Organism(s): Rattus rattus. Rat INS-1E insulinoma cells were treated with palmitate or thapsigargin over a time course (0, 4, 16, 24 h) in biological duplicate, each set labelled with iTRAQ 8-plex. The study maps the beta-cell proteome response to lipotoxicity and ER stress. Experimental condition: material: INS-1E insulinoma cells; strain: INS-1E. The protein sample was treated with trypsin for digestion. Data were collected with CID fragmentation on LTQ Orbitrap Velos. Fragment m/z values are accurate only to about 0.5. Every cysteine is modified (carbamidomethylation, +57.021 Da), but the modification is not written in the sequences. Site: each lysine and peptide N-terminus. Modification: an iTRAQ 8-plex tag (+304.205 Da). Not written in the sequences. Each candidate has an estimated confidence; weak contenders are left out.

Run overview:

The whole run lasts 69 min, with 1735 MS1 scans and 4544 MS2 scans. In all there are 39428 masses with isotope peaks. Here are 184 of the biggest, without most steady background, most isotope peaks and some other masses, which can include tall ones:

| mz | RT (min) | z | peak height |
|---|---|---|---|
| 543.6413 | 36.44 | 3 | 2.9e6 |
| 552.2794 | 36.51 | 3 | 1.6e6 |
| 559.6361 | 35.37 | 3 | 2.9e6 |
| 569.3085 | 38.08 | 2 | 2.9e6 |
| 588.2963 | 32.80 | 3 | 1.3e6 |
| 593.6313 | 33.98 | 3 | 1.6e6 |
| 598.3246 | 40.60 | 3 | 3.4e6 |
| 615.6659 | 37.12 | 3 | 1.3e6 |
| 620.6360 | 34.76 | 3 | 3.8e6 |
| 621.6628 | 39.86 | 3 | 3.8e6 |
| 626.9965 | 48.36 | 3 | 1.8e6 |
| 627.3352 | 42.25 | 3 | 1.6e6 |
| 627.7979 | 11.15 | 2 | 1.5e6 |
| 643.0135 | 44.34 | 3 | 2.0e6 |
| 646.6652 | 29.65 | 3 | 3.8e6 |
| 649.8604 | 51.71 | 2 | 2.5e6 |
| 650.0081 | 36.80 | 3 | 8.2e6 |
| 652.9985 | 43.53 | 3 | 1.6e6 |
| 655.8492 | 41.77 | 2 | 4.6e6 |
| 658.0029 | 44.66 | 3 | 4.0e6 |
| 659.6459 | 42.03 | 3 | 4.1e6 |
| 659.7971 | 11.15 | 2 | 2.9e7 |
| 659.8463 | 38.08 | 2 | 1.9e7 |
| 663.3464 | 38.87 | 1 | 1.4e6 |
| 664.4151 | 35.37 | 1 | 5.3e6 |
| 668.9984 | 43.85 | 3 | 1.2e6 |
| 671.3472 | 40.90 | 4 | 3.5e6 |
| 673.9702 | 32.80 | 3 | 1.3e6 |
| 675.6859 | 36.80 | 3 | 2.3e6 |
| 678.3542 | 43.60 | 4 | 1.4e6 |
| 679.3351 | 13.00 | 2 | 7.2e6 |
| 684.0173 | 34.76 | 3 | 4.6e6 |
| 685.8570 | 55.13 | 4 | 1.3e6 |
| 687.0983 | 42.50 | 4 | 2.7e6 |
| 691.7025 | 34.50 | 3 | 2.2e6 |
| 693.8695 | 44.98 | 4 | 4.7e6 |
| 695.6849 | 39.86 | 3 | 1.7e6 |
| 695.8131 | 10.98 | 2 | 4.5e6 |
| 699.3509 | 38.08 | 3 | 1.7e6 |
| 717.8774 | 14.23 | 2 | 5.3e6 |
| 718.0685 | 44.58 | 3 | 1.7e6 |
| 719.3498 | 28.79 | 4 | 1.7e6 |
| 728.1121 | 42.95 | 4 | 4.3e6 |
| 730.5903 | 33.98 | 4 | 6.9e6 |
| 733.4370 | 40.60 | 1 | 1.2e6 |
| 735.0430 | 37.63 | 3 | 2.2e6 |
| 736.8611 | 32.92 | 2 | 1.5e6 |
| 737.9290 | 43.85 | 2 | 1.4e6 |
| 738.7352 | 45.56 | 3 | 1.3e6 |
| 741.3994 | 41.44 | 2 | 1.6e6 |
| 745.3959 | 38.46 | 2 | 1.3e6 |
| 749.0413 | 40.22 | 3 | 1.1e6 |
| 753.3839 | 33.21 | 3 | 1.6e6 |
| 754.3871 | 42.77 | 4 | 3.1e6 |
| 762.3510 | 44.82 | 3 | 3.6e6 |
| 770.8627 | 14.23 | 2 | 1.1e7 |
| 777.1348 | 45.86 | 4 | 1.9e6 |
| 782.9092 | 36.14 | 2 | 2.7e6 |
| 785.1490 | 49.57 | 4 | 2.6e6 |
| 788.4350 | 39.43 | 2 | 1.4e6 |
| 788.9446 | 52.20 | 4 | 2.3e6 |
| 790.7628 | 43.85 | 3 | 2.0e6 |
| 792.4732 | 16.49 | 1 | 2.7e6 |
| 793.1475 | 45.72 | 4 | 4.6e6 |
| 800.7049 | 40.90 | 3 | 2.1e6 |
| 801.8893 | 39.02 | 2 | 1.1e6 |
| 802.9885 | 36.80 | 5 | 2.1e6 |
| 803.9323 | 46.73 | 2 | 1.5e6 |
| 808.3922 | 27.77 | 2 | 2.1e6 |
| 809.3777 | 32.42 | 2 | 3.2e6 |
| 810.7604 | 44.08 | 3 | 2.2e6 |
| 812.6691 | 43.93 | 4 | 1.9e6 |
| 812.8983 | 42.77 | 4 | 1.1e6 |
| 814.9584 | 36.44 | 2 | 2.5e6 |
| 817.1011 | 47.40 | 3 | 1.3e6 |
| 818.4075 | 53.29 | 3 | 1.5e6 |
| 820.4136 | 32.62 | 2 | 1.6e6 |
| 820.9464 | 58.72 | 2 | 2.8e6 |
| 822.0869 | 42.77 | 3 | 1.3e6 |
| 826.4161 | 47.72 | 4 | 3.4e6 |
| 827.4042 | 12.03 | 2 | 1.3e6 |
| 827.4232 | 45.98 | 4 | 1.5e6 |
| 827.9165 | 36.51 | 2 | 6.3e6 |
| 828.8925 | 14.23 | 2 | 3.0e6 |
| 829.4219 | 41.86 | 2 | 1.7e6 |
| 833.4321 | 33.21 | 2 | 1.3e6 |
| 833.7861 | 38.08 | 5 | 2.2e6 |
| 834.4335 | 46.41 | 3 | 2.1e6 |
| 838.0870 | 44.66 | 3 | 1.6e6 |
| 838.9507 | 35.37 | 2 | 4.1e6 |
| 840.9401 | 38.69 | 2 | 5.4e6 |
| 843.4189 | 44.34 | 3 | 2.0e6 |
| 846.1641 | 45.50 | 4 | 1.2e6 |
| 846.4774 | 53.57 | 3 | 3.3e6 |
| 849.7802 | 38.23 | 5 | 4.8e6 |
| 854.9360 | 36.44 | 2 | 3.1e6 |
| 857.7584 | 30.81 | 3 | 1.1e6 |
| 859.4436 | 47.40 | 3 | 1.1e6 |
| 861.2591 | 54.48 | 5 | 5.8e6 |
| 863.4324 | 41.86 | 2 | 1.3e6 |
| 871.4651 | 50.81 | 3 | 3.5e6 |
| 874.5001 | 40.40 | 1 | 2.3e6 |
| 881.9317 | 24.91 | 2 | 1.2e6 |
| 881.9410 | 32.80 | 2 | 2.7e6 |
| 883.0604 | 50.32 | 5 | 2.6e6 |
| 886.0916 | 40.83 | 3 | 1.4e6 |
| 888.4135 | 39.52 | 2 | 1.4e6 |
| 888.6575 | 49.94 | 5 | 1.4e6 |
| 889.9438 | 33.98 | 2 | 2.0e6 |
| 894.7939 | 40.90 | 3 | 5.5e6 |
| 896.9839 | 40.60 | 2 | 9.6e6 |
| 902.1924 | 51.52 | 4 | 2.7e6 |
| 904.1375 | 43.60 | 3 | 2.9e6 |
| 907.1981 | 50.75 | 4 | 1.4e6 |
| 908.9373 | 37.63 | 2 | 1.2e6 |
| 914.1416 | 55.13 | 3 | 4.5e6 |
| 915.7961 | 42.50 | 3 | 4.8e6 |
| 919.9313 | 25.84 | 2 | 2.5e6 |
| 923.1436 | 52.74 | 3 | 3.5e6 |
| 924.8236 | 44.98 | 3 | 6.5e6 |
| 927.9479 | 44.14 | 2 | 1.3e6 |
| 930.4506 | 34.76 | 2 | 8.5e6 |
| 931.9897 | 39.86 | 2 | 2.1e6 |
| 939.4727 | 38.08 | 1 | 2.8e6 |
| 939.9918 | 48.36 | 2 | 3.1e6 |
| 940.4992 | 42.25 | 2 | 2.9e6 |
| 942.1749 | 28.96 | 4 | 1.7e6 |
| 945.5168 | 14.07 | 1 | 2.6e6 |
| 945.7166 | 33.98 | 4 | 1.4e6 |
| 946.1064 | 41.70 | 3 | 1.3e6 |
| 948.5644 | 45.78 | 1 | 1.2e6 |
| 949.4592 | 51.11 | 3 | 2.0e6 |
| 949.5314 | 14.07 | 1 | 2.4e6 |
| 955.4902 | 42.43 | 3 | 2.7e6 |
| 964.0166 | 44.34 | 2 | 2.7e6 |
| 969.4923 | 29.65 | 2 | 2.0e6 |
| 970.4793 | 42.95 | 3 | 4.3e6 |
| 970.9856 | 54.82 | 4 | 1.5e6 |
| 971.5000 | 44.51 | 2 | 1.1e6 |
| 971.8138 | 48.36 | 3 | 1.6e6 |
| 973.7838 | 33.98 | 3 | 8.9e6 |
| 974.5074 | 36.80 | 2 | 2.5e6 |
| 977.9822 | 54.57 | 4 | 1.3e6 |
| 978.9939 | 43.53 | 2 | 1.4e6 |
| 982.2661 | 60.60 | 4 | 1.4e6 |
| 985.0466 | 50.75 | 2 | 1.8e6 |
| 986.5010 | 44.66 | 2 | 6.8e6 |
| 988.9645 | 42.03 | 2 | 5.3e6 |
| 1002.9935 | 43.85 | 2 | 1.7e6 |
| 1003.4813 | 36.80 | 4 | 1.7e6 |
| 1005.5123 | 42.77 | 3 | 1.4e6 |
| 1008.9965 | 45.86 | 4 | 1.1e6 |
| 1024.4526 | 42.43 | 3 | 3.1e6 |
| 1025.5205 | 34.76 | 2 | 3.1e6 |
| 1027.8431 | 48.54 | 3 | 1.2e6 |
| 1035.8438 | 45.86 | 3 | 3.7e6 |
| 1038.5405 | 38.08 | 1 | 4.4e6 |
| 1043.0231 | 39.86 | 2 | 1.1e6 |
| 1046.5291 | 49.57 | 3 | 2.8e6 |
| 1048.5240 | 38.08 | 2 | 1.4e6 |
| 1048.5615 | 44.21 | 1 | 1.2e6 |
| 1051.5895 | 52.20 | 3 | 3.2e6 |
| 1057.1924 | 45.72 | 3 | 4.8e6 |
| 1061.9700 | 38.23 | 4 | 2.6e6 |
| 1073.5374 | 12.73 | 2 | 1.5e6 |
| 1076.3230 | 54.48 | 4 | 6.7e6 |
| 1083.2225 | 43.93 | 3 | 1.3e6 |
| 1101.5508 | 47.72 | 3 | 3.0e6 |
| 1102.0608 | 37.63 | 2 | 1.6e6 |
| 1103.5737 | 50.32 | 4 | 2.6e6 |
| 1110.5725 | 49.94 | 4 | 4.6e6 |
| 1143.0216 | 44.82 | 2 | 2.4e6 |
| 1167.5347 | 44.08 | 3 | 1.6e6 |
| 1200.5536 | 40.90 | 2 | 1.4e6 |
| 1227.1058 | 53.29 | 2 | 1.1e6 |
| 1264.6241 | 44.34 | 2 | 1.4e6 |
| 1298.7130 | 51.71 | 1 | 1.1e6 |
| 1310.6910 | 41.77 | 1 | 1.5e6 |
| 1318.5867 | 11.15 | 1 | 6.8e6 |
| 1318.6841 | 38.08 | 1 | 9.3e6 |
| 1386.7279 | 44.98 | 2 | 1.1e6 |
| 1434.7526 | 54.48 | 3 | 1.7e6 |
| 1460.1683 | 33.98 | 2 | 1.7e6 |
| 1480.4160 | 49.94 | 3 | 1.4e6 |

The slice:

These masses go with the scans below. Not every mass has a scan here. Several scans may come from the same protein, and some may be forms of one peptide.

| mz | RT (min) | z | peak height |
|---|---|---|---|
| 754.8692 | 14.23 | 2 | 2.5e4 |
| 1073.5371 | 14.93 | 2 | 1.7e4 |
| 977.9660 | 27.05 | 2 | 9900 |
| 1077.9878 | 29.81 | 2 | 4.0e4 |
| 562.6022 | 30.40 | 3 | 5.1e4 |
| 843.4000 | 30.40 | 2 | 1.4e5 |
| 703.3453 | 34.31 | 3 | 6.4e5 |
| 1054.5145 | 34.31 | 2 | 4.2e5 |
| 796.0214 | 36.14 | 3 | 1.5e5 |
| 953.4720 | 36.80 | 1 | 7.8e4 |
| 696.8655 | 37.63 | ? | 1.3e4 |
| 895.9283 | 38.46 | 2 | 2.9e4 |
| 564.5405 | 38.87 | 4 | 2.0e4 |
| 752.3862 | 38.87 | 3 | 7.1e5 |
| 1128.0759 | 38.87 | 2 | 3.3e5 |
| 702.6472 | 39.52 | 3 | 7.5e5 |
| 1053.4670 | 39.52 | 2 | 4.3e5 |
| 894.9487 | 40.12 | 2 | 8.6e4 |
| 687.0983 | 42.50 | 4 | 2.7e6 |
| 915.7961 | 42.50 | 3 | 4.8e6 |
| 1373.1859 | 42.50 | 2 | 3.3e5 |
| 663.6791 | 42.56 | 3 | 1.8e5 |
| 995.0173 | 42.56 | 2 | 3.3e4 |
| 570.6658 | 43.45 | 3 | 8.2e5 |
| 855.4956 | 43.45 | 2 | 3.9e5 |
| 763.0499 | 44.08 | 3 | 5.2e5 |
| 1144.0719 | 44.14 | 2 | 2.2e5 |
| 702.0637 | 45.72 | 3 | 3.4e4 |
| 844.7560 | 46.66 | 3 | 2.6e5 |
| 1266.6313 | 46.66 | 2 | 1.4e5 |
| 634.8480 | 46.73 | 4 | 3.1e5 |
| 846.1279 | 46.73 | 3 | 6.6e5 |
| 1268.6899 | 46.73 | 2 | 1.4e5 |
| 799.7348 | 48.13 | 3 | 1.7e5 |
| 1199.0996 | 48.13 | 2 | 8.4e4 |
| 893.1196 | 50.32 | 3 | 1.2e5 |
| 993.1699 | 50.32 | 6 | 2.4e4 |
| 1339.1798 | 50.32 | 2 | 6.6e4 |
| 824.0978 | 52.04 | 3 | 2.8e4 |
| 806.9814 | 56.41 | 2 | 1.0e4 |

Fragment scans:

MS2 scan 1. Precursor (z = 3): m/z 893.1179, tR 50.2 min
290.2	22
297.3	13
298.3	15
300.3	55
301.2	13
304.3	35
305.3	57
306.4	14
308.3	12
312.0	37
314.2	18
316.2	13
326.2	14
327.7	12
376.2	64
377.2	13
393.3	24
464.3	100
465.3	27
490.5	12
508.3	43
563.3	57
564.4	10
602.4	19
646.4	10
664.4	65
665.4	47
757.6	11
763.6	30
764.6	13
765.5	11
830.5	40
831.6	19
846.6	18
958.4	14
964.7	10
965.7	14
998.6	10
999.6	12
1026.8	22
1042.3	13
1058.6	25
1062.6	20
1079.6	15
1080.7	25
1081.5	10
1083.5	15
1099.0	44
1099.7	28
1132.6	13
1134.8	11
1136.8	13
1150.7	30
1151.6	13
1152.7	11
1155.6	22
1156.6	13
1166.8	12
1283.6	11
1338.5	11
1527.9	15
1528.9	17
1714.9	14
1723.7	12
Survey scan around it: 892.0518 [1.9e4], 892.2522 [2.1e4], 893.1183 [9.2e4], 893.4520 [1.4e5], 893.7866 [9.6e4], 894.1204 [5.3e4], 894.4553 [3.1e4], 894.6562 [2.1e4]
Peptide: APEIDPVECLVADNSVTVAW[+31.9898]R
Reliability: strong, 85%
From: Fibronectin type III and SPRY domain containing 1-like (Fsd1l, A0A0G2JZ60, Rattus norvegicus)
Explained peaks: 376.2 -> b1, 377.2 -> b1 13C, 393.3 -> y2, 464.3 -> y3, 465.3 -> y3 13C, 563.3 -> y4, 564.4 -> y4 13C, 602.4 -> b3, 646.4 -> y5-H2O, 664.4 -> y5, 763.6 -> y6, 830.5 -> b5, 831.6 -> b5 13C, 958.4 -> b15++, 964.7 -> y8, 998.6 -> b16-H2O++ or a7, 1026.8 -> b7, 1062.6 -> y9-NH3, 1079.6 -> y9, 1099.0 -> b18-H2O++, 1150.7 -> y10, 1155.6 -> b8, 1156.6 -> b8 13C, 1527.9 -> b11, 1528.9 -> b11 13C

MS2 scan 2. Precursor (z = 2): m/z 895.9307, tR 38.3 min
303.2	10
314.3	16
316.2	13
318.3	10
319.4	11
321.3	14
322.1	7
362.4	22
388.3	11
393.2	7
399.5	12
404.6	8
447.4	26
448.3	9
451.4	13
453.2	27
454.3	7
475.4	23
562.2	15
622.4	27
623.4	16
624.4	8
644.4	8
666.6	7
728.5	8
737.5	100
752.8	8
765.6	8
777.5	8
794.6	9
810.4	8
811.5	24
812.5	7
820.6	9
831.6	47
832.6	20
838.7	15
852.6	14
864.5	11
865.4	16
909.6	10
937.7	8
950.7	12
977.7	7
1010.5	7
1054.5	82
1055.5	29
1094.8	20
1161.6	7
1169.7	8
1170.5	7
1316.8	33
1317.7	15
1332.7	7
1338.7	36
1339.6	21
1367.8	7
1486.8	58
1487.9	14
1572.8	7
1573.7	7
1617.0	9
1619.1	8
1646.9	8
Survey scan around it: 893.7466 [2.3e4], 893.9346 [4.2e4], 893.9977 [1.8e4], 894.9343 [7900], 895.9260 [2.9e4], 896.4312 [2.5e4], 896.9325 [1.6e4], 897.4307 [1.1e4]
Peptide: GLFDTAGQEDYDR
Reliability: very strong, 99%
From: Cell division control protein 42 homolog (Cdc42, Q8CFN2, Rattus norvegicus)
Explained peaks: 362.4 -> b1, 447.4 -> a2, 453.2 -> y3, 454.3 -> y3 13C, 475.4 -> b2, 622.4 -> b3, 737.5 -> b4, 810.4 -> a5, 820.6 -> b5-H2O, 838.7 -> b5, 865.4 -> y7-NH3, 909.6 -> b6, 1054.5 -> y9, 1055.5 -> y9 13C, 1094.8 -> b8, 1169.7 -> y10, 1316.8 -> y11, 1317.7 -> y11 13C, 1338.7 -> b10, 1339.6 -> b10 13C, 1617.0 -> b12

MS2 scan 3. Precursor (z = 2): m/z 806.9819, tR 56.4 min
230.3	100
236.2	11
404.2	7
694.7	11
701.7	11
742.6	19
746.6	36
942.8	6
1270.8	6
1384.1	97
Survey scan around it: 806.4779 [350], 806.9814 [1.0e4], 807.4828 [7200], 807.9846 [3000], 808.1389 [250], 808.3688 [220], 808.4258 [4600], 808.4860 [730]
Peptide: VALILQNVDLPN
Reliability: strong, 90%
From: 1,4-alpha-glucan branching enzyme (Gbe1, A0A0G2JTB2, Rattus norvegicus)
Explained peaks: 230.3 -> y2, 404.2 -> b1, 701.7 -> b4, 942.8 -> b6, 1270.8 -> b9, 1384.1 -> b10

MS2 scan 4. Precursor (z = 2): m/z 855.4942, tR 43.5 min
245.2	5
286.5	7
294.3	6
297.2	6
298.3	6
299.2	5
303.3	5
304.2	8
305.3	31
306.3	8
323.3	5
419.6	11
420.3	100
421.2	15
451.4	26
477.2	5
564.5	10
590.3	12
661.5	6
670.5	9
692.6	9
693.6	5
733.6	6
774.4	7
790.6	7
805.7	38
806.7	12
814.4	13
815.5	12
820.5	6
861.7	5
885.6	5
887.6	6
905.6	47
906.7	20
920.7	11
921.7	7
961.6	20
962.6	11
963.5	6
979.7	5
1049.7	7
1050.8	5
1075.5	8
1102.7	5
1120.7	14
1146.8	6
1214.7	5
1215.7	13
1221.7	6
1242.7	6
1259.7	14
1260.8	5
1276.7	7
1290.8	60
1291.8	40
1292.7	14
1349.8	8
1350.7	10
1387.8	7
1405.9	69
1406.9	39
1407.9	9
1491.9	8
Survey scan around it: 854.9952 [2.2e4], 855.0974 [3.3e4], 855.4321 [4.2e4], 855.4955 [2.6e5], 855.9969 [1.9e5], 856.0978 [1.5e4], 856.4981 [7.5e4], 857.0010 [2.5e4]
Peptide: DGLAEDLGALK
Reliability: very strong, 99%
From: Peripherin (Prph, P21807, Rattus norvegicus)
Explained peaks: 420.3 -> b1, 421.2 -> b1 13C, 451.4 -> y1, 477.2 -> b2, 564.5 -> y2, 590.3 -> b3, 661.5 -> b4, 692.6 -> y4, 693.6 -> y4 13C, 790.6 -> b5, 805.7 -> y5, 806.7 -> y5 13C, 887.6 -> b6-H2O, 905.6 -> b6, 906.7 -> b6 13C, 920.7 -> y6, 921.7 -> y6 13C, 1049.7 -> y7, 1050.8 -> y7 13C, 1075.5 -> b8, 1102.7 -> y8-H2O, 1120.7 -> y8, 1146.8 -> b9, 1215.7 -> y9-H2O, 1259.7 -> b10, 1260.8 -> b10 13C, 1290.8 -> y10, 1291.8 -> y10 13C

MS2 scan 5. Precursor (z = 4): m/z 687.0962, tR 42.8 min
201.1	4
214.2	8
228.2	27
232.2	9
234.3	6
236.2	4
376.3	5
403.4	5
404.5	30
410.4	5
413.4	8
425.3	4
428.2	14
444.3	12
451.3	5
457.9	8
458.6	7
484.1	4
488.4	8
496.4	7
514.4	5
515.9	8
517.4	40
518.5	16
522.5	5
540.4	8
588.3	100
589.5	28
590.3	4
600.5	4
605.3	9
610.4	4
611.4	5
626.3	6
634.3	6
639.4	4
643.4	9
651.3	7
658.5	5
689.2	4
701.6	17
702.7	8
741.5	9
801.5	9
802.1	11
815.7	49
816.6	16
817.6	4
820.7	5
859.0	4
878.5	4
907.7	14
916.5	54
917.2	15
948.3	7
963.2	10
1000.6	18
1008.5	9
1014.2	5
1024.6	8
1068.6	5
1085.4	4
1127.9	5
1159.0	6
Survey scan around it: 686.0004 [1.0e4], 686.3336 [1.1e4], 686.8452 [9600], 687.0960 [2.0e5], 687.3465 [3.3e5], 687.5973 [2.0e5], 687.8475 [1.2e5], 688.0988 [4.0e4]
Peptide: VIAINVDDPDAANYHDISDVER
Reliability: very strong, 99%
From: inorganic diphosphatase (Ppa1, Q499R7, Rattus norvegicus)
Explained peaks: 376.3 -> a1, 403.4 -> y3, 404.5 -> b1, 457.9 -> b6++ or y12-H2O+++, 517.4 -> b2, 588.3 -> b3, 589.5 -> b3 13C, 605.3 -> y5, 701.6 -> b4, 702.7 -> b4 13C, 801.5 -> y14++, 815.7 -> b5, 816.6 -> b5 13C, 859.0 -> y15++, 907.7 -> y16-H2O++, 916.5 -> y16++

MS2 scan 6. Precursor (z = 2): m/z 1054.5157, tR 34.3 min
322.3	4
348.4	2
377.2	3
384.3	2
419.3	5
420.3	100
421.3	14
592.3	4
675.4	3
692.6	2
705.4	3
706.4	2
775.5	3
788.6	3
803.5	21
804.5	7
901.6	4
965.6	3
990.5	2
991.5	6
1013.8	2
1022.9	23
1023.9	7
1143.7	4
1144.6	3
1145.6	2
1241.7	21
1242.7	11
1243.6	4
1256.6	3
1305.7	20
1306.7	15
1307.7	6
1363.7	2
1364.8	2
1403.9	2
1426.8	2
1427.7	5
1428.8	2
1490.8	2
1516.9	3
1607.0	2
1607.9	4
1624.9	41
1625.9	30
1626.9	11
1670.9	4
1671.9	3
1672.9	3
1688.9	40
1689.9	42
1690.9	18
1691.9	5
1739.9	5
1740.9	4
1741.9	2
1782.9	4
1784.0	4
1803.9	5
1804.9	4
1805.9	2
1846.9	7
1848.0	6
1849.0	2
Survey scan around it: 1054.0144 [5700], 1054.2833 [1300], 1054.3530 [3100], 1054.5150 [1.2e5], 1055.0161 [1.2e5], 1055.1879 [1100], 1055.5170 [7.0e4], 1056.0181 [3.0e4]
Peptide: DPTGQPGGELM[+15.9949]LGGTDSR
Reliability: very strong, 99%
From: Cathepsin D (Ctsd, P24268, Rattus norvegicus)
Explained peaks: 377.2 -> y3, 420.3 -> b1, 421.3 -> b1 13C, 592.3 -> y6, 675.4 -> b4, 705.4 -> y7, 775.5 -> a5, 803.5 -> b5, 804.5 -> b5 13C, 965.6 -> y9, 1143.7 -> b9, 1144.6 -> b9 13C, 1256.6 -> b10, 1305.7 -> y13, 1306.7 -> y13 13C, 1403.9 -> b11, 1490.8 -> y15, 1516.9 -> b12, 1670.9 -> y17-H2O, 1671.9 -> y17-H2O 13C, 1688.9 -> y17, 1689.9 -> y17 13C, 1846.9 -> b16, 1848.0 -> b16 13C

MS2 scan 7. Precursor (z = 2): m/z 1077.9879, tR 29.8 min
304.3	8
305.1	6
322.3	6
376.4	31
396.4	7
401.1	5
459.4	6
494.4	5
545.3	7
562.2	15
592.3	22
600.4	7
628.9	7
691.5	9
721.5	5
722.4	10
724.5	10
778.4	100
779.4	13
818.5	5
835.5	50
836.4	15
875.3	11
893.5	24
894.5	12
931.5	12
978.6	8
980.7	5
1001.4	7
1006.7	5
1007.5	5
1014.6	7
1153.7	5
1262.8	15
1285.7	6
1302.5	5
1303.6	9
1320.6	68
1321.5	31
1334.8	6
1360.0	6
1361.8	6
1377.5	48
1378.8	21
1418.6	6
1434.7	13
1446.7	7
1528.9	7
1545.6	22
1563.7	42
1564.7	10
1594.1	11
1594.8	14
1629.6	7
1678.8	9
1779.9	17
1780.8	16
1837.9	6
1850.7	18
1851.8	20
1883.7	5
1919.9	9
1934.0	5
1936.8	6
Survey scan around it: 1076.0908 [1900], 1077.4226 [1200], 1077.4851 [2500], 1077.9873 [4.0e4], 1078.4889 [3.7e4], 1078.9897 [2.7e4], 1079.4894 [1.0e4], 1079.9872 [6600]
Peptide: ATDENPCGIDSECINR
Reliability: very strong, 99%
From: Histone-lysine N-methyltransferase, H3 lysine-36 specific (Nsd1, A0A8I6AMN8, Rattus norvegicus)
Explained peaks: 376.4 -> b1, 459.4 -> b2-H2O, 545.3 -> y4-NH3, 562.2 -> y4, 592.3 -> b3, 691.5 -> y5, 721.5 -> b4, 778.4 -> y6, 779.4 -> y6 13C, 818.5 -> b5-NH3, 835.5 -> b5, 836.4 -> b5 13C, 893.5 -> y7, 894.5 -> y7 13C, 1006.7 -> y8, 1262.8 -> b9, 1302.5 -> y11-H2O, 1303.6 -> y11-NH3, 1320.6 -> y11, 1321.5 -> y11 13C, 1377.5 -> b10, 1434.7 -> y12, 1446.7 -> b11-H2O, 1545.6 -> y13-H2O, 1563.7 -> y13, 1564.7 -> y13 13C, 1678.8 -> y14, 1779.9 -> y15, 1780.8 -> y15 13C

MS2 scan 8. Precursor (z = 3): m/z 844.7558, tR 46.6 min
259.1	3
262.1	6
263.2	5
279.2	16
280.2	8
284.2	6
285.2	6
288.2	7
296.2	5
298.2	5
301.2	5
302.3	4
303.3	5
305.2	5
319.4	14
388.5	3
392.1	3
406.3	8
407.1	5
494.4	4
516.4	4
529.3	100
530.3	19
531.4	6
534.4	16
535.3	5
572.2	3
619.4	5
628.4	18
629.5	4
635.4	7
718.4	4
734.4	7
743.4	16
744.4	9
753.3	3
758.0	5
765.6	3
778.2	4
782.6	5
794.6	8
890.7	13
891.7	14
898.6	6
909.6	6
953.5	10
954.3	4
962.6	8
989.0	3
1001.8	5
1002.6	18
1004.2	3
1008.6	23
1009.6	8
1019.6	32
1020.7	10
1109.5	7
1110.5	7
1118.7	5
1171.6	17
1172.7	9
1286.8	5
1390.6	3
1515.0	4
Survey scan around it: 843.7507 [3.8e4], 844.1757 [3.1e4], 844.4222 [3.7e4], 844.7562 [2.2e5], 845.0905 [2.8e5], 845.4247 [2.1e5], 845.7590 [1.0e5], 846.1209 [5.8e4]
Peptide: TQPYDVYDQVEFDVPIGSR
Reliability: very strong, 99%
From: NADH dehydrogenase [ubiquinone] iron-sulfur protein 2, mitochondrial (Ndufs2, Q641Y2, Rattus norvegicus)
Explained peaks: 262.1 -> y2, 301.2 -> y3-H2O, 319.4 -> y3, 406.3 -> b1, 516.4 -> b2-H2O, 529.3 -> y5, 530.3 -> y5 13C, 534.4 -> b2, 535.3 -> b2 13C, 628.4 -> y6, 629.5 -> y6 13C, 743.4 -> y7, 744.4 -> y7 13C, 794.6 -> b4, 890.7 -> y8, 909.6 -> b5, 1002.6 -> b14++, 1008.6 -> b6, 1009.6 -> b6 13C, 1019.6 -> y9, 1020.7 -> y9 13C, 1118.7 -> y10, 1171.6 -> b7, 1172.7 -> b7 13C, 1286.8 -> b8

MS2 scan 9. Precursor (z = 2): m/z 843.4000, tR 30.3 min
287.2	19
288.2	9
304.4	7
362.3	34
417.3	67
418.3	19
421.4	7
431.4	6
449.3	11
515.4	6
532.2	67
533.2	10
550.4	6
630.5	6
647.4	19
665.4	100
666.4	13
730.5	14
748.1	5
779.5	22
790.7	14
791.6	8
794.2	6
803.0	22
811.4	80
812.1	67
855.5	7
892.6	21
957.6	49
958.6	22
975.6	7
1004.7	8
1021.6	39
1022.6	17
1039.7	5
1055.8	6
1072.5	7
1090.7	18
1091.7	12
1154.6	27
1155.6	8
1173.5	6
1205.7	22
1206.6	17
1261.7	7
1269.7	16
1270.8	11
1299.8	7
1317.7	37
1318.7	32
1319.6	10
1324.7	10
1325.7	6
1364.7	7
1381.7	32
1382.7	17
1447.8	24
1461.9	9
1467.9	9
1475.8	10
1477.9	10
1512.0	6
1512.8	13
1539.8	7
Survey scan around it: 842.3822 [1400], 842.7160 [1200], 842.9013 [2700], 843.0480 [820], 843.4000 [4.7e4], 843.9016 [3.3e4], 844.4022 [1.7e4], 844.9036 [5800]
Peptide: GSTDNLM[+15.9949]DDIER
Reliability: very strong, 99%
From: T-complex protein 1 subunit theta (Cct8, D4ACB8, Rattus norvegicus)
Explained peaks: 287.2 -> y2-NH3, 304.4 -> y2, 362.3 -> b1, 417.3 -> y3, 418.3 -> y3 13C, 421.4 -> a2, 431.4 -> b2-H2O, 449.3 -> b2, 515.4 -> y4-NH3, 532.2 -> y4, 533.2 -> y4 13C, 550.4 -> b3, 630.5 -> y5-NH3, 647.4 -> y5 or b4-H2O, 665.4 -> b4, 666.4 -> b4 13C, 779.5 -> b5, 892.6 -> b6, 1021.6 -> y8, 1039.7 -> b7, 1154.6 -> b8, 1155.6 -> b8 13C, 1269.7 -> b9, 1270.8 -> b9 13C, 1324.7 -> y11, 1325.7 -> y11 13C, 1364.7 -> b10-H2O, 1382.7 -> b10

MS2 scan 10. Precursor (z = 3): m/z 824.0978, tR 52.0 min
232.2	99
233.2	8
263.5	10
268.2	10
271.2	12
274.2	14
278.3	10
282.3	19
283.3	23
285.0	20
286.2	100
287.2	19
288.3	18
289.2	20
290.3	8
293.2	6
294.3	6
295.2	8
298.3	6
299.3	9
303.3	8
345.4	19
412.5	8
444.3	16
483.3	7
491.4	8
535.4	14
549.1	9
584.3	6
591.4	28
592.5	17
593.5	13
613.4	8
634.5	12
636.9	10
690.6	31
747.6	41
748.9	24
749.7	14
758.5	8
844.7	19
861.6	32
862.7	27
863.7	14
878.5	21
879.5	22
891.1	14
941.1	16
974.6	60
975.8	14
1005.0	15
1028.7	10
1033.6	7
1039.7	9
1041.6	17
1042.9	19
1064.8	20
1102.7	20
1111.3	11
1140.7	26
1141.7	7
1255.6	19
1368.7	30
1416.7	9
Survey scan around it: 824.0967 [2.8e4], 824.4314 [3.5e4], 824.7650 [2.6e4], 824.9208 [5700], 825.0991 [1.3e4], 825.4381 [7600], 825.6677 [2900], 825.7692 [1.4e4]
Peptide: EEADEYVDIGALNGVFVLGR
Reliability: very strong, 99%
From: ATP-citrate synthase (Acly, P16638, Rattus norvegicus)
Explained peaks: 232.2 -> y2, 345.4 -> y3, 444.3 -> y4, 535.4 -> a2, 591.4 -> y5, 634.5 -> b3, 690.6 -> y6, 747.6 -> y7, 748.9 -> b11++, 861.6 -> y8 or y16++, 878.5 -> b5, 891.1 -> b14++, 974.6 -> y9, 975.8 -> y9 13C, 1028.7 -> y10-NH3, 1041.6 -> b6, 1102.7 -> y11, 1111.3 -> b18-H2O++, 1140.7 -> b7, 1141.7 -> b7 13C, 1255.6 -> b8, 1368.7 -> b9

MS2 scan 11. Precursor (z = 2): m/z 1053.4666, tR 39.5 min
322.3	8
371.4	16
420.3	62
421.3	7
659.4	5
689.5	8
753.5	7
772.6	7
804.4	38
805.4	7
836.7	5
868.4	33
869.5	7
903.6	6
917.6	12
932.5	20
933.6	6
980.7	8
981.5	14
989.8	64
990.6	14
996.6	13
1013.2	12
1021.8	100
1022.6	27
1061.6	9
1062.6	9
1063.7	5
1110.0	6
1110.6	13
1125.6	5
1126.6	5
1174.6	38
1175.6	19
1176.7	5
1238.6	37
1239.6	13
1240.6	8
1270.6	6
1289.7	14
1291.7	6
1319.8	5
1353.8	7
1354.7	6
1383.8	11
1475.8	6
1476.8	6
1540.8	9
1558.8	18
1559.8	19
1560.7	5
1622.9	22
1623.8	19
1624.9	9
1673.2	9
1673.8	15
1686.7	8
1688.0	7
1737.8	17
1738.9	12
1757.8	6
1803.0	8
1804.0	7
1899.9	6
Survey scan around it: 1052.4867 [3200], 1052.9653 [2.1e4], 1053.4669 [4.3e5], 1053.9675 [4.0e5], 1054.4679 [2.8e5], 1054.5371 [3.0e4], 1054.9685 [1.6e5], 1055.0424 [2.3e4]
Peptide: DM[+15.9949]GEDLECLCQIM[+15.9949]R
Reliability: very strong, 99%
From: Eukaryotic translation initiation factor 4 gamma 2 (Eif4g2, A0ABZ3NNC4, Rattus norvegicus)
Explained peaks: 322.3 -> y2, 420.3 -> b1, 421.3 -> b1 13C, 753.5 -> b4, 868.4 -> b5, 869.5 -> b5 13C, 981.5 -> b6, 996.6 -> y7, 1110.6 -> b7, 1125.6 -> y8, 1238.6 -> y9, 1239.6 -> y9 13C, 1270.6 -> b8, 1353.8 -> y10, 1354.7 -> y10 13C, 1383.8 -> b9, 1686.7 -> y13

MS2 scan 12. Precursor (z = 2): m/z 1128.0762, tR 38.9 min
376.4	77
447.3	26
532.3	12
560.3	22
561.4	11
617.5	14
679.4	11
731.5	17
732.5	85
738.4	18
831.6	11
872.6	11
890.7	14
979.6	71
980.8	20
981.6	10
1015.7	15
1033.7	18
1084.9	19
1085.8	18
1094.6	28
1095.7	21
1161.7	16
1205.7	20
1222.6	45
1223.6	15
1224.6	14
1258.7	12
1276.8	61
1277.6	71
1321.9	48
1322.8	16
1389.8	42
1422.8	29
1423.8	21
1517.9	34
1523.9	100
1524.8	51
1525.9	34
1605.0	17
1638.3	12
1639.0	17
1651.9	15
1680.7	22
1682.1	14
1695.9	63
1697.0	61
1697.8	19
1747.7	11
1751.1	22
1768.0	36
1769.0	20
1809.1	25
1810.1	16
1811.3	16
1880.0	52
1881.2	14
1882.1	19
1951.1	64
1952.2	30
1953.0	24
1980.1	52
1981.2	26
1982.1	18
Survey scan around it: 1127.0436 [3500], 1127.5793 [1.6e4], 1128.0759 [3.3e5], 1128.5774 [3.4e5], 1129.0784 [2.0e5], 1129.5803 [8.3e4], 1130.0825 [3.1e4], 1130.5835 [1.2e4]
Peptide: AAIGDTTVQDIQYSPDTR
Reliability: very strong, 99%
From: Phenazine biosynthesis-like domain-containing protein (Pbld, Q68G31, Rattus norvegicus)
Explained peaks: 376.4 -> b1, 447.3 -> b2, 560.3 -> b3, 561.4 -> b3 13C, 617.5 -> b4, 732.5 -> b5, 738.4 -> y6, 979.6 -> y8, 980.8 -> y8 13C, 1015.7 -> b8-H2O, 1033.7 -> b8, 1094.6 -> y9, 1095.7 -> y9 13C, 1161.7 -> b9, 1205.7 -> y10-NH3, 1222.6 -> y10, 1223.6 -> y10 13C, 1258.7 -> b10-H2O, 1276.8 -> b10, 1321.9 -> y11, 1322.8 -> y11 13C, 1389.8 -> b11, 1422.8 -> y12, 1423.8 -> y12 13C, 1517.9 -> b12, 1523.9 -> y13, 1524.8 -> y13 13C, 1639.0 -> y14, 1695.9 -> y15, 1697.0 -> y15 13C, 1751.1 -> b14-NH3, 1768.0 -> b14, 1769.0 -> b14 13C, 1809.1 -> y16, 1810.1 -> y16 13C, 1880.0 -> y17, 1881.2 -> y17 13C, 1980.1 -> b16, 1981.2 -> b16 13C

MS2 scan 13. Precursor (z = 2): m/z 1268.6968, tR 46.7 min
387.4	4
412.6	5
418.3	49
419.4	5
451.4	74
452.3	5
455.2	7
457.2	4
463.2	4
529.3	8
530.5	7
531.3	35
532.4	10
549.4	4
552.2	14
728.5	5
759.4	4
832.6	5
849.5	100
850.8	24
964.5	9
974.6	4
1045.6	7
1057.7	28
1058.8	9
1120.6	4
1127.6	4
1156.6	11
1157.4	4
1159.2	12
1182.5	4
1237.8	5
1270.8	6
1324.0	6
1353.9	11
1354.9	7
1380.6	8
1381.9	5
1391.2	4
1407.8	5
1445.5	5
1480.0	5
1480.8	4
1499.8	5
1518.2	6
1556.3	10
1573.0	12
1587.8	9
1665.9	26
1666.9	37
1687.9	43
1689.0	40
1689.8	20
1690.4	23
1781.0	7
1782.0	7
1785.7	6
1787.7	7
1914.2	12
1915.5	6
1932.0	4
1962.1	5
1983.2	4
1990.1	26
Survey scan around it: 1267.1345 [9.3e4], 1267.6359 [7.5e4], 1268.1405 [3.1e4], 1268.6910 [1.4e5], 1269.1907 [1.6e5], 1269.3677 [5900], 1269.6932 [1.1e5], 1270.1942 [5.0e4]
Peptide: IIPGADADVVVW[+31.9898]DPEATK
Reliability: strong, 90%
From: Dihydropyrimidinase-related protein 5 (Dpysl5, Q9JHU0, Rattus norvegicus)
Explained peaks: 418.3 -> b1, 419.4 -> b1 13C, 451.4 -> y1, 452.3 -> y1 13C, 531.3 -> b2, 532.4 -> b2 13C, 552.2 -> y2, 728.5 -> a5, 832.6 -> y5-NH3, 849.5 -> y5, 964.5 -> y6, 1057.7 -> b8, 1058.8 -> b8 13C, 1156.6 -> b9, 1157.4 -> b9 13C, 1182.5 -> y7, 1237.8 -> b10-H2O, 1380.6 -> y9, 1480.0 -> y10, 1480.8 -> y10 13C, 1573.0 -> b12, 1665.9 -> y12, 1687.9 -> b13, 1689.0 -> b13 13C, 1781.0 -> y13, 1782.0 -> y13 13C, 1914.2 -> b15

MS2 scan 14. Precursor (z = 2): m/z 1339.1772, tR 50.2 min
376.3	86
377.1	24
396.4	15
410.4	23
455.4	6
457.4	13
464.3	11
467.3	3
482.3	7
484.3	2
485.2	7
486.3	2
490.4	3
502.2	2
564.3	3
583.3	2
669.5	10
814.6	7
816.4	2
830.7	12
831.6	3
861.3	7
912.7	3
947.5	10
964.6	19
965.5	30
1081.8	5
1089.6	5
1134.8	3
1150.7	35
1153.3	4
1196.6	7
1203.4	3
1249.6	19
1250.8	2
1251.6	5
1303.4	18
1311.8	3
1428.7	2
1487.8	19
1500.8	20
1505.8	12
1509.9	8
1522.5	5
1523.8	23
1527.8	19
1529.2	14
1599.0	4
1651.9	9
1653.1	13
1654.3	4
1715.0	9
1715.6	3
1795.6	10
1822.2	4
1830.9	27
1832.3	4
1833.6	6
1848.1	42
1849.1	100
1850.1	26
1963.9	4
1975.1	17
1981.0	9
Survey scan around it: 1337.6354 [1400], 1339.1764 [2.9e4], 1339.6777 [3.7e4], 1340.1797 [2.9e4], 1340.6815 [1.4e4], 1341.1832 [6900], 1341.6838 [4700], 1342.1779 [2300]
Peptide: APEIDPVECLVADNSVTVAW[+31.9898]R
Reliability: very weak, 35%
From: Fibronectin type III and SPRY domain containing 1-like (Fsd1l, A0A0G2JZ60, Rattus norvegicus), if the peptide is right
Explained peaks: 376.3 -> b1, 377.1 -> b1 13C, 455.4 -> b2-H2O, 464.3 -> y3, 830.7 -> b5, 831.6 -> b5 13C, 947.5 -> y8-NH3, 964.6 -> y8, 1150.7 -> y10, 1249.6 -> y11, 1250.8 -> y11 13C, 1428.7 -> b10, 1505.8 -> y13-NH3, 1509.9 -> b11-H2O, 1527.8 -> b11, 1599.0 -> b12, 1651.9 -> y14, 1830.9 -> y16-NH3, 1848.1 -> y16

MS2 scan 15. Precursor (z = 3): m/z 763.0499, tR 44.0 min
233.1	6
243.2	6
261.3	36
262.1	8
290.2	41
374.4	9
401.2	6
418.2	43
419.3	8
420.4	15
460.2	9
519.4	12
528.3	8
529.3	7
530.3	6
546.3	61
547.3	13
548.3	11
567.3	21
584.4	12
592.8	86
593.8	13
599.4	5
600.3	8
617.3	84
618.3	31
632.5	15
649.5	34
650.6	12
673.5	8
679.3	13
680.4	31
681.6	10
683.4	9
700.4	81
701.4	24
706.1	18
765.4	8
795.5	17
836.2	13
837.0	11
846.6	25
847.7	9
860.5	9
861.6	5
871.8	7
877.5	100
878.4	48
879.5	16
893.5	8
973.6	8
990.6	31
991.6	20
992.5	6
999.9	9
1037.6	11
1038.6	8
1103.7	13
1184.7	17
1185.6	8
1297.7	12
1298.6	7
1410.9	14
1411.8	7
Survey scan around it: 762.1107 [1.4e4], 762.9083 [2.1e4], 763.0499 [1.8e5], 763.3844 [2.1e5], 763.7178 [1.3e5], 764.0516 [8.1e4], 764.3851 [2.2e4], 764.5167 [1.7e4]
Peptide: DFIDNQM[+15.9949]LLLM[+15.9949]AQQDR
Reliability: very strong, 99%
From: Protein phosphatase Slingshot homolog 3 (Ssh3, Q5XIS1, Rattus norvegicus)
Explained peaks: 290.2 -> y2, 401.2 -> y3-NH3, 418.2 -> y3, 419.3 -> y3 13C, 420.4 -> b1, 519.4 -> b6++, 528.3 -> y4-H2O, 546.3 -> y4, 547.3 -> y4 13C, 567.3 -> b2, 592.8 -> b7++, 599.4 -> y5-H2O, 600.3 -> y5-NH3, 617.3 -> y5, 618.3 -> y5 13C, 649.5 -> b8++, 680.4 -> b3, 681.6 -> b3 13C, 706.1 -> b9++, 795.5 -> b4, 836.2 -> b11++, 860.5 -> y7-NH3, 861.6 -> y7-NH3 13C, 871.8 -> b12++, 877.5 -> y7, 878.4 -> y7 13C, 990.6 -> y8, 991.6 -> y8 13C, 999.9 -> b14++, 1037.6 -> b6, 1038.6 -> b6 13C, 1103.7 -> y9, 1184.7 -> b7, 1185.6 -> b7 13C, 1297.7 -> b8, 1298.6 -> b8 13C, 1410.9 -> b9, 1411.8 -> b9 13C

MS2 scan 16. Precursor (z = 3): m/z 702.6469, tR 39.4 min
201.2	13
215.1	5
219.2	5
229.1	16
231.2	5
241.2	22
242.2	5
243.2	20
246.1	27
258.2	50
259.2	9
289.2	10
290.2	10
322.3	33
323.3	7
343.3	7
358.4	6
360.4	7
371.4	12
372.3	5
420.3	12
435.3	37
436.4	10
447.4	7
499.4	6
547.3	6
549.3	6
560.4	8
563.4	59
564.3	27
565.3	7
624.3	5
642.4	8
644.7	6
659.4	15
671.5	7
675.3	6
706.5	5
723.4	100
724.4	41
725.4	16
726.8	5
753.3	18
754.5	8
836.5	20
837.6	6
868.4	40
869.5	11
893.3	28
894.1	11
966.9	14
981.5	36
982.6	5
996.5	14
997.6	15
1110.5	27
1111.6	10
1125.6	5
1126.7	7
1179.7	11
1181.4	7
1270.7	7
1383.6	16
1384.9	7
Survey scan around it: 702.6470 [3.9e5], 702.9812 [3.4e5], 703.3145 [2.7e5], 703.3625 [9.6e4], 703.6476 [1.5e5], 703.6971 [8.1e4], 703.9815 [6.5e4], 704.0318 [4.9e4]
Same neutral mass as scan 11, at another charge and at about the same time. Shared peaks include that scan's b5, b6, b7, b8, b9, y2, y7 and y8.
Peptide: DM[+15.9949]GEDLECLCQIM[+15.9949]R
Reliability: very strong, 99%
From: Eukaryotic translation initiation factor 4 gamma 2 (Eif4g2, A0ABZ3NNC4, Rattus norvegicus)
Explained peaks: 322.3 -> y2, 420.3 -> b1, 435.3 -> y3, 436.4 -> y3 13C, 549.3 -> b2-H2O, 563.4 -> y4, 564.3 -> y4 13C, 624.3 -> b3, 723.4 -> y5, 724.4 -> y5 13C, 753.3 -> b4, 754.5 -> b4 13C, 836.5 -> y6, 837.6 -> y6 13C, 868.4 -> b5, 869.5 -> b5 13C, 893.3 -> b12++, 981.5 -> b6, 982.6 -> b6 13C, 996.5 -> y7, 1110.5 -> b7, 1111.6 -> b7 13C, 1125.6 -> y8, 1270.7 -> b8, 1383.6 -> b9

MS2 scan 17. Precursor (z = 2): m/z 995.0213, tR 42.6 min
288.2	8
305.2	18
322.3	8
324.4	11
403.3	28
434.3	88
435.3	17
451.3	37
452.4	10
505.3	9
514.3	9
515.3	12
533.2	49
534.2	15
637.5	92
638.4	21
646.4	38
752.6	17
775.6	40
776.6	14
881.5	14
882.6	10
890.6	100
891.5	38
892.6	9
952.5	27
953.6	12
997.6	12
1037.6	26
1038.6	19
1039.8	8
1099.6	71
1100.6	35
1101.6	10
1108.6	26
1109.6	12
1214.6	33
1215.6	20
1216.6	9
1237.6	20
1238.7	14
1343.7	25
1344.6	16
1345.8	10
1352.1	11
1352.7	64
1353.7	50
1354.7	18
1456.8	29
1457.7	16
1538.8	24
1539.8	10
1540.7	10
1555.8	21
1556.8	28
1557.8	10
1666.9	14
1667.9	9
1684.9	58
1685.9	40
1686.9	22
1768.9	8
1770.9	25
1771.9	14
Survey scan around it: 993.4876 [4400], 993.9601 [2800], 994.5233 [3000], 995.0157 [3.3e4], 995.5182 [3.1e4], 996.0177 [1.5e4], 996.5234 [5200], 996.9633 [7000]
Peptide: EVLEDFAEDGEK
Reliability: very strong, 99%
From: Dynamin-like GTPase OPA1, mitochondrial (Opa1, Q2TA68, Rattus norvegicus)
Explained peaks: 434.3 -> b1, 435.3 -> b1 13C, 451.3 -> y1, 452.4 -> y1 13C, 505.3 -> a2, 533.2 -> b2, 534.2 -> b2 13C, 637.5 -> y3, 638.4 -> y3 13C, 646.4 -> b3, 752.6 -> y4, 775.6 -> b4, 776.6 -> b4 13C, 881.5 -> y5, 890.6 -> b5, 891.5 -> b5 13C, 952.5 -> y6, 953.6 -> y6 13C, 1037.6 -> b6, 1038.6 -> b6 13C, 1099.6 -> y7, 1100.6 -> y7 13C, 1108.6 -> b7, 1109.6 -> b7 13C, 1214.6 -> y8, 1215.6 -> y8 13C, 1237.6 -> b8, 1238.7 -> b8 13C, 1343.7 -> y9, 1344.6 -> y9 13C, 1352.7 -> b9, 1353.7 -> b9 13C, 1456.8 -> y10, 1457.7 -> y10 13C, 1538.8 -> b11, 1539.8 -> b11 13C, 1555.8 -> y11

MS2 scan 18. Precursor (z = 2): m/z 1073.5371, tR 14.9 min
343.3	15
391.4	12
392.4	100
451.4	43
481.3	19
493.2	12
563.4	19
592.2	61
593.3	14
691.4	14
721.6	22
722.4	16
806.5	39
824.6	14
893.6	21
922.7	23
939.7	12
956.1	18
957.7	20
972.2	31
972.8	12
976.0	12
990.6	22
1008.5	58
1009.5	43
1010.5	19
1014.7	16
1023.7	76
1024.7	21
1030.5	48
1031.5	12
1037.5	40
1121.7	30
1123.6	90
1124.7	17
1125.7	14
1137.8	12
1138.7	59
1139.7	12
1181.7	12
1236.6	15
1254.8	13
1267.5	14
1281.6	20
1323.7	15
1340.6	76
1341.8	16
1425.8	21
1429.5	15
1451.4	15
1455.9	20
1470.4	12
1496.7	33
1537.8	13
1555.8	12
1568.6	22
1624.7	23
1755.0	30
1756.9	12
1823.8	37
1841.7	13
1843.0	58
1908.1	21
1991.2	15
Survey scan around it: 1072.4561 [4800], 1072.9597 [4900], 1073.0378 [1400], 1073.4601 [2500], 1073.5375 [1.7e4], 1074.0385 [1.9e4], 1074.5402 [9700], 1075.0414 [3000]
Peptide: SAEVDSDDTGGSAAQK
Reliability: very strong, 99%
From: Kinesin-1 heavy chain (Kif5b, Q2PQA9, Rattus norvegicus)
Explained peaks: 392.4 -> b1, 451.4 -> y1, 691.4 -> b4, 721.6 -> y4, 806.5 -> b5, 893.6 -> b6, 922.7 -> y7, 990.6 -> b7-H2O, 1008.5 -> b7, 1009.5 -> b7 13C, 1023.7 -> y8, 1024.7 -> y8 13C, 1123.6 -> b8, 1124.7 -> b8 13C, 1138.7 -> y9, 1139.7 -> y9 13C, 1236.6 -> y10-NH3, 1281.6 -> b10, 1323.7 -> y11-NH3, 1340.6 -> y11, 1341.8 -> y11 13C, 1425.8 -> b12, 1455.9 -> y12, 1496.7 -> b13, 1537.8 -> y13-NH3, 1755.0 -> y15

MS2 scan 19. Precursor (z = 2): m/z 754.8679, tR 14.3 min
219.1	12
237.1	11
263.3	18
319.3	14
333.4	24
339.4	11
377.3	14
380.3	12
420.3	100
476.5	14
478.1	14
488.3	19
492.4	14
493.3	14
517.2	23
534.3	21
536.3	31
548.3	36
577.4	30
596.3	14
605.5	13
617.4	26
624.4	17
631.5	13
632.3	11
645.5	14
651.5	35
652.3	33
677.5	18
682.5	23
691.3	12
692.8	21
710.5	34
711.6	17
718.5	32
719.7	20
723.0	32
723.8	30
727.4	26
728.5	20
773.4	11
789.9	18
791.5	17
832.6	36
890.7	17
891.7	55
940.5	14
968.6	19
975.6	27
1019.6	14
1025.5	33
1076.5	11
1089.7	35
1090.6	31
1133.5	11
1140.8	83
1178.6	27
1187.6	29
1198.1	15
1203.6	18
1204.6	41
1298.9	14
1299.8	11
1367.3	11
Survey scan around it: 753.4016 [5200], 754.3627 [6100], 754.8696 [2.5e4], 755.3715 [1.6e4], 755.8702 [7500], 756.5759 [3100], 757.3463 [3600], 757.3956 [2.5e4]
Peptide: N[+0.9840]NALNPEEM[+15.9949]R
Reliability: moderate, 80%
Close rivals: N[+0.9840]NALNP[+15.9949]EEMR, very weak, 15%
These differ only in where the modification sits.
From: Importin subunit alpha (Kpna6, Q3KR98, Rattus norvegicus)
Explained peaks under the best match: 339.4 -> y5++, 420.3 -> b1, 488.3 -> y8++, 517.2 -> b2-NH3, 534.3 -> b2, 577.4 -> a3, 605.5 -> b3, 677.5 -> y5, 718.5 -> b4, 773.4 -> y6-H2O, 791.5 -> y6, 832.6 -> b5, 975.6 -> y8, 1089.7 -> y9, 1090.6 -> y9 13C, 1187.6 -> b8

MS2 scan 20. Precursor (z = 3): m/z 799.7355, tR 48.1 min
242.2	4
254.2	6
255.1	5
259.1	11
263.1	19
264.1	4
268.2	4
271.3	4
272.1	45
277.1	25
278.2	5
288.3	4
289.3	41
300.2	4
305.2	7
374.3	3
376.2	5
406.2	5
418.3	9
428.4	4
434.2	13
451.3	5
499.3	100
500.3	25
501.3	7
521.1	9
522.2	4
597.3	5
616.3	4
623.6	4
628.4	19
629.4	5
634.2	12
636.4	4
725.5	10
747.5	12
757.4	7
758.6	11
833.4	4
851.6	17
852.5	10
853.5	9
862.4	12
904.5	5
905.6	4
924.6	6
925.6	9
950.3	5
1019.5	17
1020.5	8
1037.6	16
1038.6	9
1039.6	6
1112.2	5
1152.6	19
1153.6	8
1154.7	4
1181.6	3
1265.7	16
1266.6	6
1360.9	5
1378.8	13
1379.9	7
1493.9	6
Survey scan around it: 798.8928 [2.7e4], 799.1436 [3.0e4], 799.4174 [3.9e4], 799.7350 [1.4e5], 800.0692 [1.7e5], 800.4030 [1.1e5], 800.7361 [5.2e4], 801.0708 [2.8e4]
Peptide: EYQQALDILDM[+15.9949]EEPINR
Reliability: very strong, 99%
From: CDC16 cell division cycle 16 homolog (S. cerevisiae) (Cdc16, Q4V884, Rattus norvegicus)
Explained peaks: 271.3 -> y2-H2O, 272.1 -> y2-NH3, 289.3 -> y2, 406.2 -> a1, 434.2 -> b1, 499.3 -> y4, 500.3 -> y4 13C, 597.3 -> b2, 623.6 -> y10++, 628.4 -> y5, 629.4 -> y5 13C, 725.5 -> b3, 747.5 -> b10++, 757.4 -> y6, 904.5 -> y7, 924.6 -> b5, 1019.5 -> y8, 1020.5 -> y8 13C, 1037.6 -> b6, 1038.6 -> b6 13C, 1112.2 -> b16++, 1152.6 -> b7, 1153.6 -> b7 13C, 1265.7 -> b8, 1266.6 -> b8 13C, 1378.8 -> b9, 1379.9 -> b9 13C, 1493.9 -> b10

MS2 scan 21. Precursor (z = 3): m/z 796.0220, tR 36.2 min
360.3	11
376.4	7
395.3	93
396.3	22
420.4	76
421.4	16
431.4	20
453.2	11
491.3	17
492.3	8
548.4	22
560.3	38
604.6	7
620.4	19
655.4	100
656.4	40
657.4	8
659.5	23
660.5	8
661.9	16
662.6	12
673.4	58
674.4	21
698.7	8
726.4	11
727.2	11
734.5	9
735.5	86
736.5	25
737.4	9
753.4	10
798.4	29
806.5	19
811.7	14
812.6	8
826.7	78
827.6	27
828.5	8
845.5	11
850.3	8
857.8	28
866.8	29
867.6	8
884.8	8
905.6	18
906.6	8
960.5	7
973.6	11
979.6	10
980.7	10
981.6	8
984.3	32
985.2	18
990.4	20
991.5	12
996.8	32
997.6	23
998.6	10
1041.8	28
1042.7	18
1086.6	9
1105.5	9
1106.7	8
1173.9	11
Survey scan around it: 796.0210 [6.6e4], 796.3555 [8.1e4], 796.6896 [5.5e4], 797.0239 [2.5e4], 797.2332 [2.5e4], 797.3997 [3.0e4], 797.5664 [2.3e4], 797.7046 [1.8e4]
Peptide: DAEDAVYGRDGYD[-18.0106]YDGYR
Reliability: weak, 45%
Close rivals: DAEDAVYGRDGYDYD[-18.0106]GYR, weak, 40%
These differ only in where the modification sits.
From: Serine/arginine-rich splicing factor 1 (Srsf1, A0A8I6GMR8, Rattus norvegicus)
Explained peaks under the best match: 395.3 -> y3, 396.3 -> y3 13C, 420.4 -> b1, 421.4 -> b1 13C, 491.3 -> b2, 620.4 -> b3, 655.4 -> y5-H2O, 656.4 -> y5-H2O 13C, 673.4 -> y5, 674.4 -> y5 13C, 698.7 -> b10++, 735.5 -> b4, 736.5 -> b4 13C, 753.4 -> y6-NH3, 806.5 -> b5, 826.7 -> y14++, 857.8 -> b13++, 905.6 -> b6, 906.6 -> b6 13C, 984.3 -> y17++, 990.4 -> y8, 991.5 -> y8 13C, 996.8 -> b15++, 1105.5 -> y9

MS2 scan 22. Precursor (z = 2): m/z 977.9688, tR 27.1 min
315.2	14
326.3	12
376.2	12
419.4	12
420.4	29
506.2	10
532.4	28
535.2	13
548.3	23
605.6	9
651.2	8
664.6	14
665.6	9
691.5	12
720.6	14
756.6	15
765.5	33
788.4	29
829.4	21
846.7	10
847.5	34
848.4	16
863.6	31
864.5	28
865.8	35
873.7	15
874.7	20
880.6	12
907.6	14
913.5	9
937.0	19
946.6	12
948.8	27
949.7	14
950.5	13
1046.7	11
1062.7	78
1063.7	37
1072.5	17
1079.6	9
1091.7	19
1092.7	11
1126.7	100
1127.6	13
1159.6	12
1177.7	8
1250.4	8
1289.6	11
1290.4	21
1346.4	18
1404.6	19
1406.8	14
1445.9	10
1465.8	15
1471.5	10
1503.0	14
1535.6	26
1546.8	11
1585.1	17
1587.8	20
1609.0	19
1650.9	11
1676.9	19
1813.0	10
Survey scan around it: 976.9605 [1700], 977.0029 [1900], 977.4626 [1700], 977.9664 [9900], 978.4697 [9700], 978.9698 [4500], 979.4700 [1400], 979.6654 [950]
Peptide: unidentified

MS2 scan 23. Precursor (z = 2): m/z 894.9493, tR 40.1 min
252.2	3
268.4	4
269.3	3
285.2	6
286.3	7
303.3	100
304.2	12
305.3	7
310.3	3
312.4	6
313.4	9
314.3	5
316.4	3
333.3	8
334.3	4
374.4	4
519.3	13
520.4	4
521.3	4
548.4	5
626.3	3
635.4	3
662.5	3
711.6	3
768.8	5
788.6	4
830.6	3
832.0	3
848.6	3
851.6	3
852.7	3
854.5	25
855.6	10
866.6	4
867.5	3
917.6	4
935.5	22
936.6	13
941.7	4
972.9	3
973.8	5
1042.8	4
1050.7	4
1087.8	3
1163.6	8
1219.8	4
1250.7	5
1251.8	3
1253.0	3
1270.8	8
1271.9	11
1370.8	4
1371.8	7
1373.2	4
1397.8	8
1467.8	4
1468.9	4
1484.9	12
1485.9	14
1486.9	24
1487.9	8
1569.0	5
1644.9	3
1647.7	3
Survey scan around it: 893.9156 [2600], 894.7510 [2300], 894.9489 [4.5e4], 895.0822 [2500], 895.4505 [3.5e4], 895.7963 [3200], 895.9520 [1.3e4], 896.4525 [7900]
Peptide: SFSLDSTLDTDQR
Reliability: very strong, 99%
From: Zinc finger protein 655 (Zfp655, A0A8I5ZQZ7, Rattus norvegicus)
Explained peaks: 286.3 -> y2-NH3, 303.3 -> y2, 374.4 -> y6++, 519.3 -> y4, 520.4 -> y4 13C, 521.3 -> b2-H2O, 711.6 -> a4, 830.6 -> y7-H2O, 848.6 -> y7, 854.5 -> b5, 855.6 -> b5 13C, 917.6 -> y8-H2O, 935.5 -> y8, 936.6 -> y8 13C, 941.7 -> b6, 1042.8 -> b7, 1050.7 -> y9, 1163.6 -> y10, 1250.7 -> y11, 1251.8 -> y11 13C, 1270.8 -> b9, 1371.8 -> b10, 1397.8 -> y12, 1468.9 -> b11-H2O, 1486.9 -> b11, 1487.9 -> b11 13C

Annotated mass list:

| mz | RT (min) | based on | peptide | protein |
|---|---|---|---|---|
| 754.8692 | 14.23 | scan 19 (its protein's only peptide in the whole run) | N[+0.9840]NALNPEEM[+15.9949]R (site uncertain) | Kpna6 (rests on one peptide) |
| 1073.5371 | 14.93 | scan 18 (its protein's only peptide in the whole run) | SAEVDSDDTGGSAAQK | Kif5b (rests on one peptide) |
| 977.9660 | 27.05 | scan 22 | unknown | - |
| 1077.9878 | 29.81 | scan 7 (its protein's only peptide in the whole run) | ATDENPCGIDSECINR | Nsd1 (rests on one peptide) |
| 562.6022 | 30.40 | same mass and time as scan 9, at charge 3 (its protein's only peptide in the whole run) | GSTDNLM[+15.9949]DDIER | Cct8 (rests on one peptide) |
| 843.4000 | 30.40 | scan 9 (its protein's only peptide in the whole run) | GSTDNLM[+15.9949]DDIER | Cct8 (rests on one peptide) |
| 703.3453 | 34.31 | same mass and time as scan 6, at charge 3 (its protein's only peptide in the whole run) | DPTGQPGGELM[+15.9949]LGGTDSR | Ctsd (rests on one peptide) |
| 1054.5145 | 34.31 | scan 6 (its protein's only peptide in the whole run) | DPTGQPGGELM[+15.9949]LGGTDSR | Ctsd (rests on one peptide) |
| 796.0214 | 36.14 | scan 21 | DAEDAVYGRDGYD[-18.0106]YDGYR (site uncertain) | Srsf1 |
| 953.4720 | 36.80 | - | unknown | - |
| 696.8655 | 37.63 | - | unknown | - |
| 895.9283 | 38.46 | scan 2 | GLFDTAGQEDYDR | Cdc42 |
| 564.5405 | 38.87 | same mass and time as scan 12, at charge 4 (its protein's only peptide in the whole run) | AAIGDTTVQDIQYSPDTR | Pbld (rests on one peptide) |
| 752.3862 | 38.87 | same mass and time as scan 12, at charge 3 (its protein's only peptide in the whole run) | AAIGDTTVQDIQYSPDTR | Pbld (rests on one peptide) |
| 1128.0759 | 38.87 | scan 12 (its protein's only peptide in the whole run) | AAIGDTTVQDIQYSPDTR | Pbld (rests on one peptide) |
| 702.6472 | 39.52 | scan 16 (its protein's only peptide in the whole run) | DM[+15.9949]GEDLECLCQIM[+15.9949]R | Eif4g2 (rests on one peptide) |
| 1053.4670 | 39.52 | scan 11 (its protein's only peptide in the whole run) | DM[+15.9949]GEDLECLCQIM[+15.9949]R | Eif4g2 (rests on one peptide) |
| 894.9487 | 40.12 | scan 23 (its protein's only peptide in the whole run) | SFSLDSTLDTDQR | Zfp655 (rests on one peptide) |
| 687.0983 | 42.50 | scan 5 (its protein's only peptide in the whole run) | VIAINVDDPDAANYHDISDVER | Ppa1 (rests on one peptide) |
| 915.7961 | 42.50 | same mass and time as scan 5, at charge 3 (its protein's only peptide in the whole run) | VIAINVDDPDAANYHDISDVER | Ppa1 (rests on one peptide) |
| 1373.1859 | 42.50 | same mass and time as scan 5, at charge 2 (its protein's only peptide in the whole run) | VIAINVDDPDAANYHDISDVER | Ppa1 (rests on one peptide) |
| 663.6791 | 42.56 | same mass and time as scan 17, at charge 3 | EVLEDFAEDGEK | Opa1 |
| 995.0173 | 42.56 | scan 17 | EVLEDFAEDGEK | Opa1 |
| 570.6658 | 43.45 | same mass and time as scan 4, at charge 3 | DGLAEDLGALK | Prph |
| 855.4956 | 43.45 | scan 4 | DGLAEDLGALK | Prph |
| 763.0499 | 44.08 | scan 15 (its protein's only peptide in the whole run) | DFIDNQM[+15.9949]LLLM[+15.9949]AQQDR | Ssh3 (rests on one peptide) |
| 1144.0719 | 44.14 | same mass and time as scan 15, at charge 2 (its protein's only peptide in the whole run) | DFIDNQM[+15.9949]LLLM[+15.9949]AQQDR | Ssh3 (rests on one peptide) |
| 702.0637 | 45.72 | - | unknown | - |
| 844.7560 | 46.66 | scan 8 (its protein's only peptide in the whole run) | TQPYDVYDQVEFDVPIGSR | Ndufs2 (rests on one peptide) |
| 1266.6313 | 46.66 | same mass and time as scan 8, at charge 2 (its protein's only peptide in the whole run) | TQPYDVYDQVEFDVPIGSR | Ndufs2 (rests on one peptide) |
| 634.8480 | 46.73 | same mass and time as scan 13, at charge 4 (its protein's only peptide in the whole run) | IIPGADADVVVW[+31.9898]DPEATK | Dpysl5 (rests on one peptide) |
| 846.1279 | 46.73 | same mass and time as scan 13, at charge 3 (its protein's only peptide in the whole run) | IIPGADADVVVW[+31.9898]DPEATK | Dpysl5 (rests on one peptide) |
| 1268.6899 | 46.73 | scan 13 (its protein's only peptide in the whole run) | IIPGADADVVVW[+31.9898]DPEATK | Dpysl5 (rests on one peptide) |
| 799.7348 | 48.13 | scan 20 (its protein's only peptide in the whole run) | EYQQALDILDM[+15.9949]EEPINR | Cdc16 (rests on one peptide) |
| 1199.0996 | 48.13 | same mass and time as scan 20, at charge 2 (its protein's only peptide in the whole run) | EYQQALDILDM[+15.9949]EEPINR | Cdc16 (rests on one peptide) |
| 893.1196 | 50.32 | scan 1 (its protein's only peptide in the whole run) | APEIDPVECLVADNSVTVAW[+31.9898]R | Fsd1l (rests on one peptide) |
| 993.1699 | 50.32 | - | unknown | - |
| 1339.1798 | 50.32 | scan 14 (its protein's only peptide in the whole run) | APEIDPVECLVADNSVTVAW[+31.9898]R (only a guess) | Fsd1l, if the peptide is right (rests on one peptide) |
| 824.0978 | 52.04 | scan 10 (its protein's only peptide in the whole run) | EEADEYVDIGALNGVFVLGR | Acly (rests on one peptide) |
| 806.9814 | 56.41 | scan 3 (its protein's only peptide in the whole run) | VALILQNVDLPN | Gbe1 (rests on one peptide) |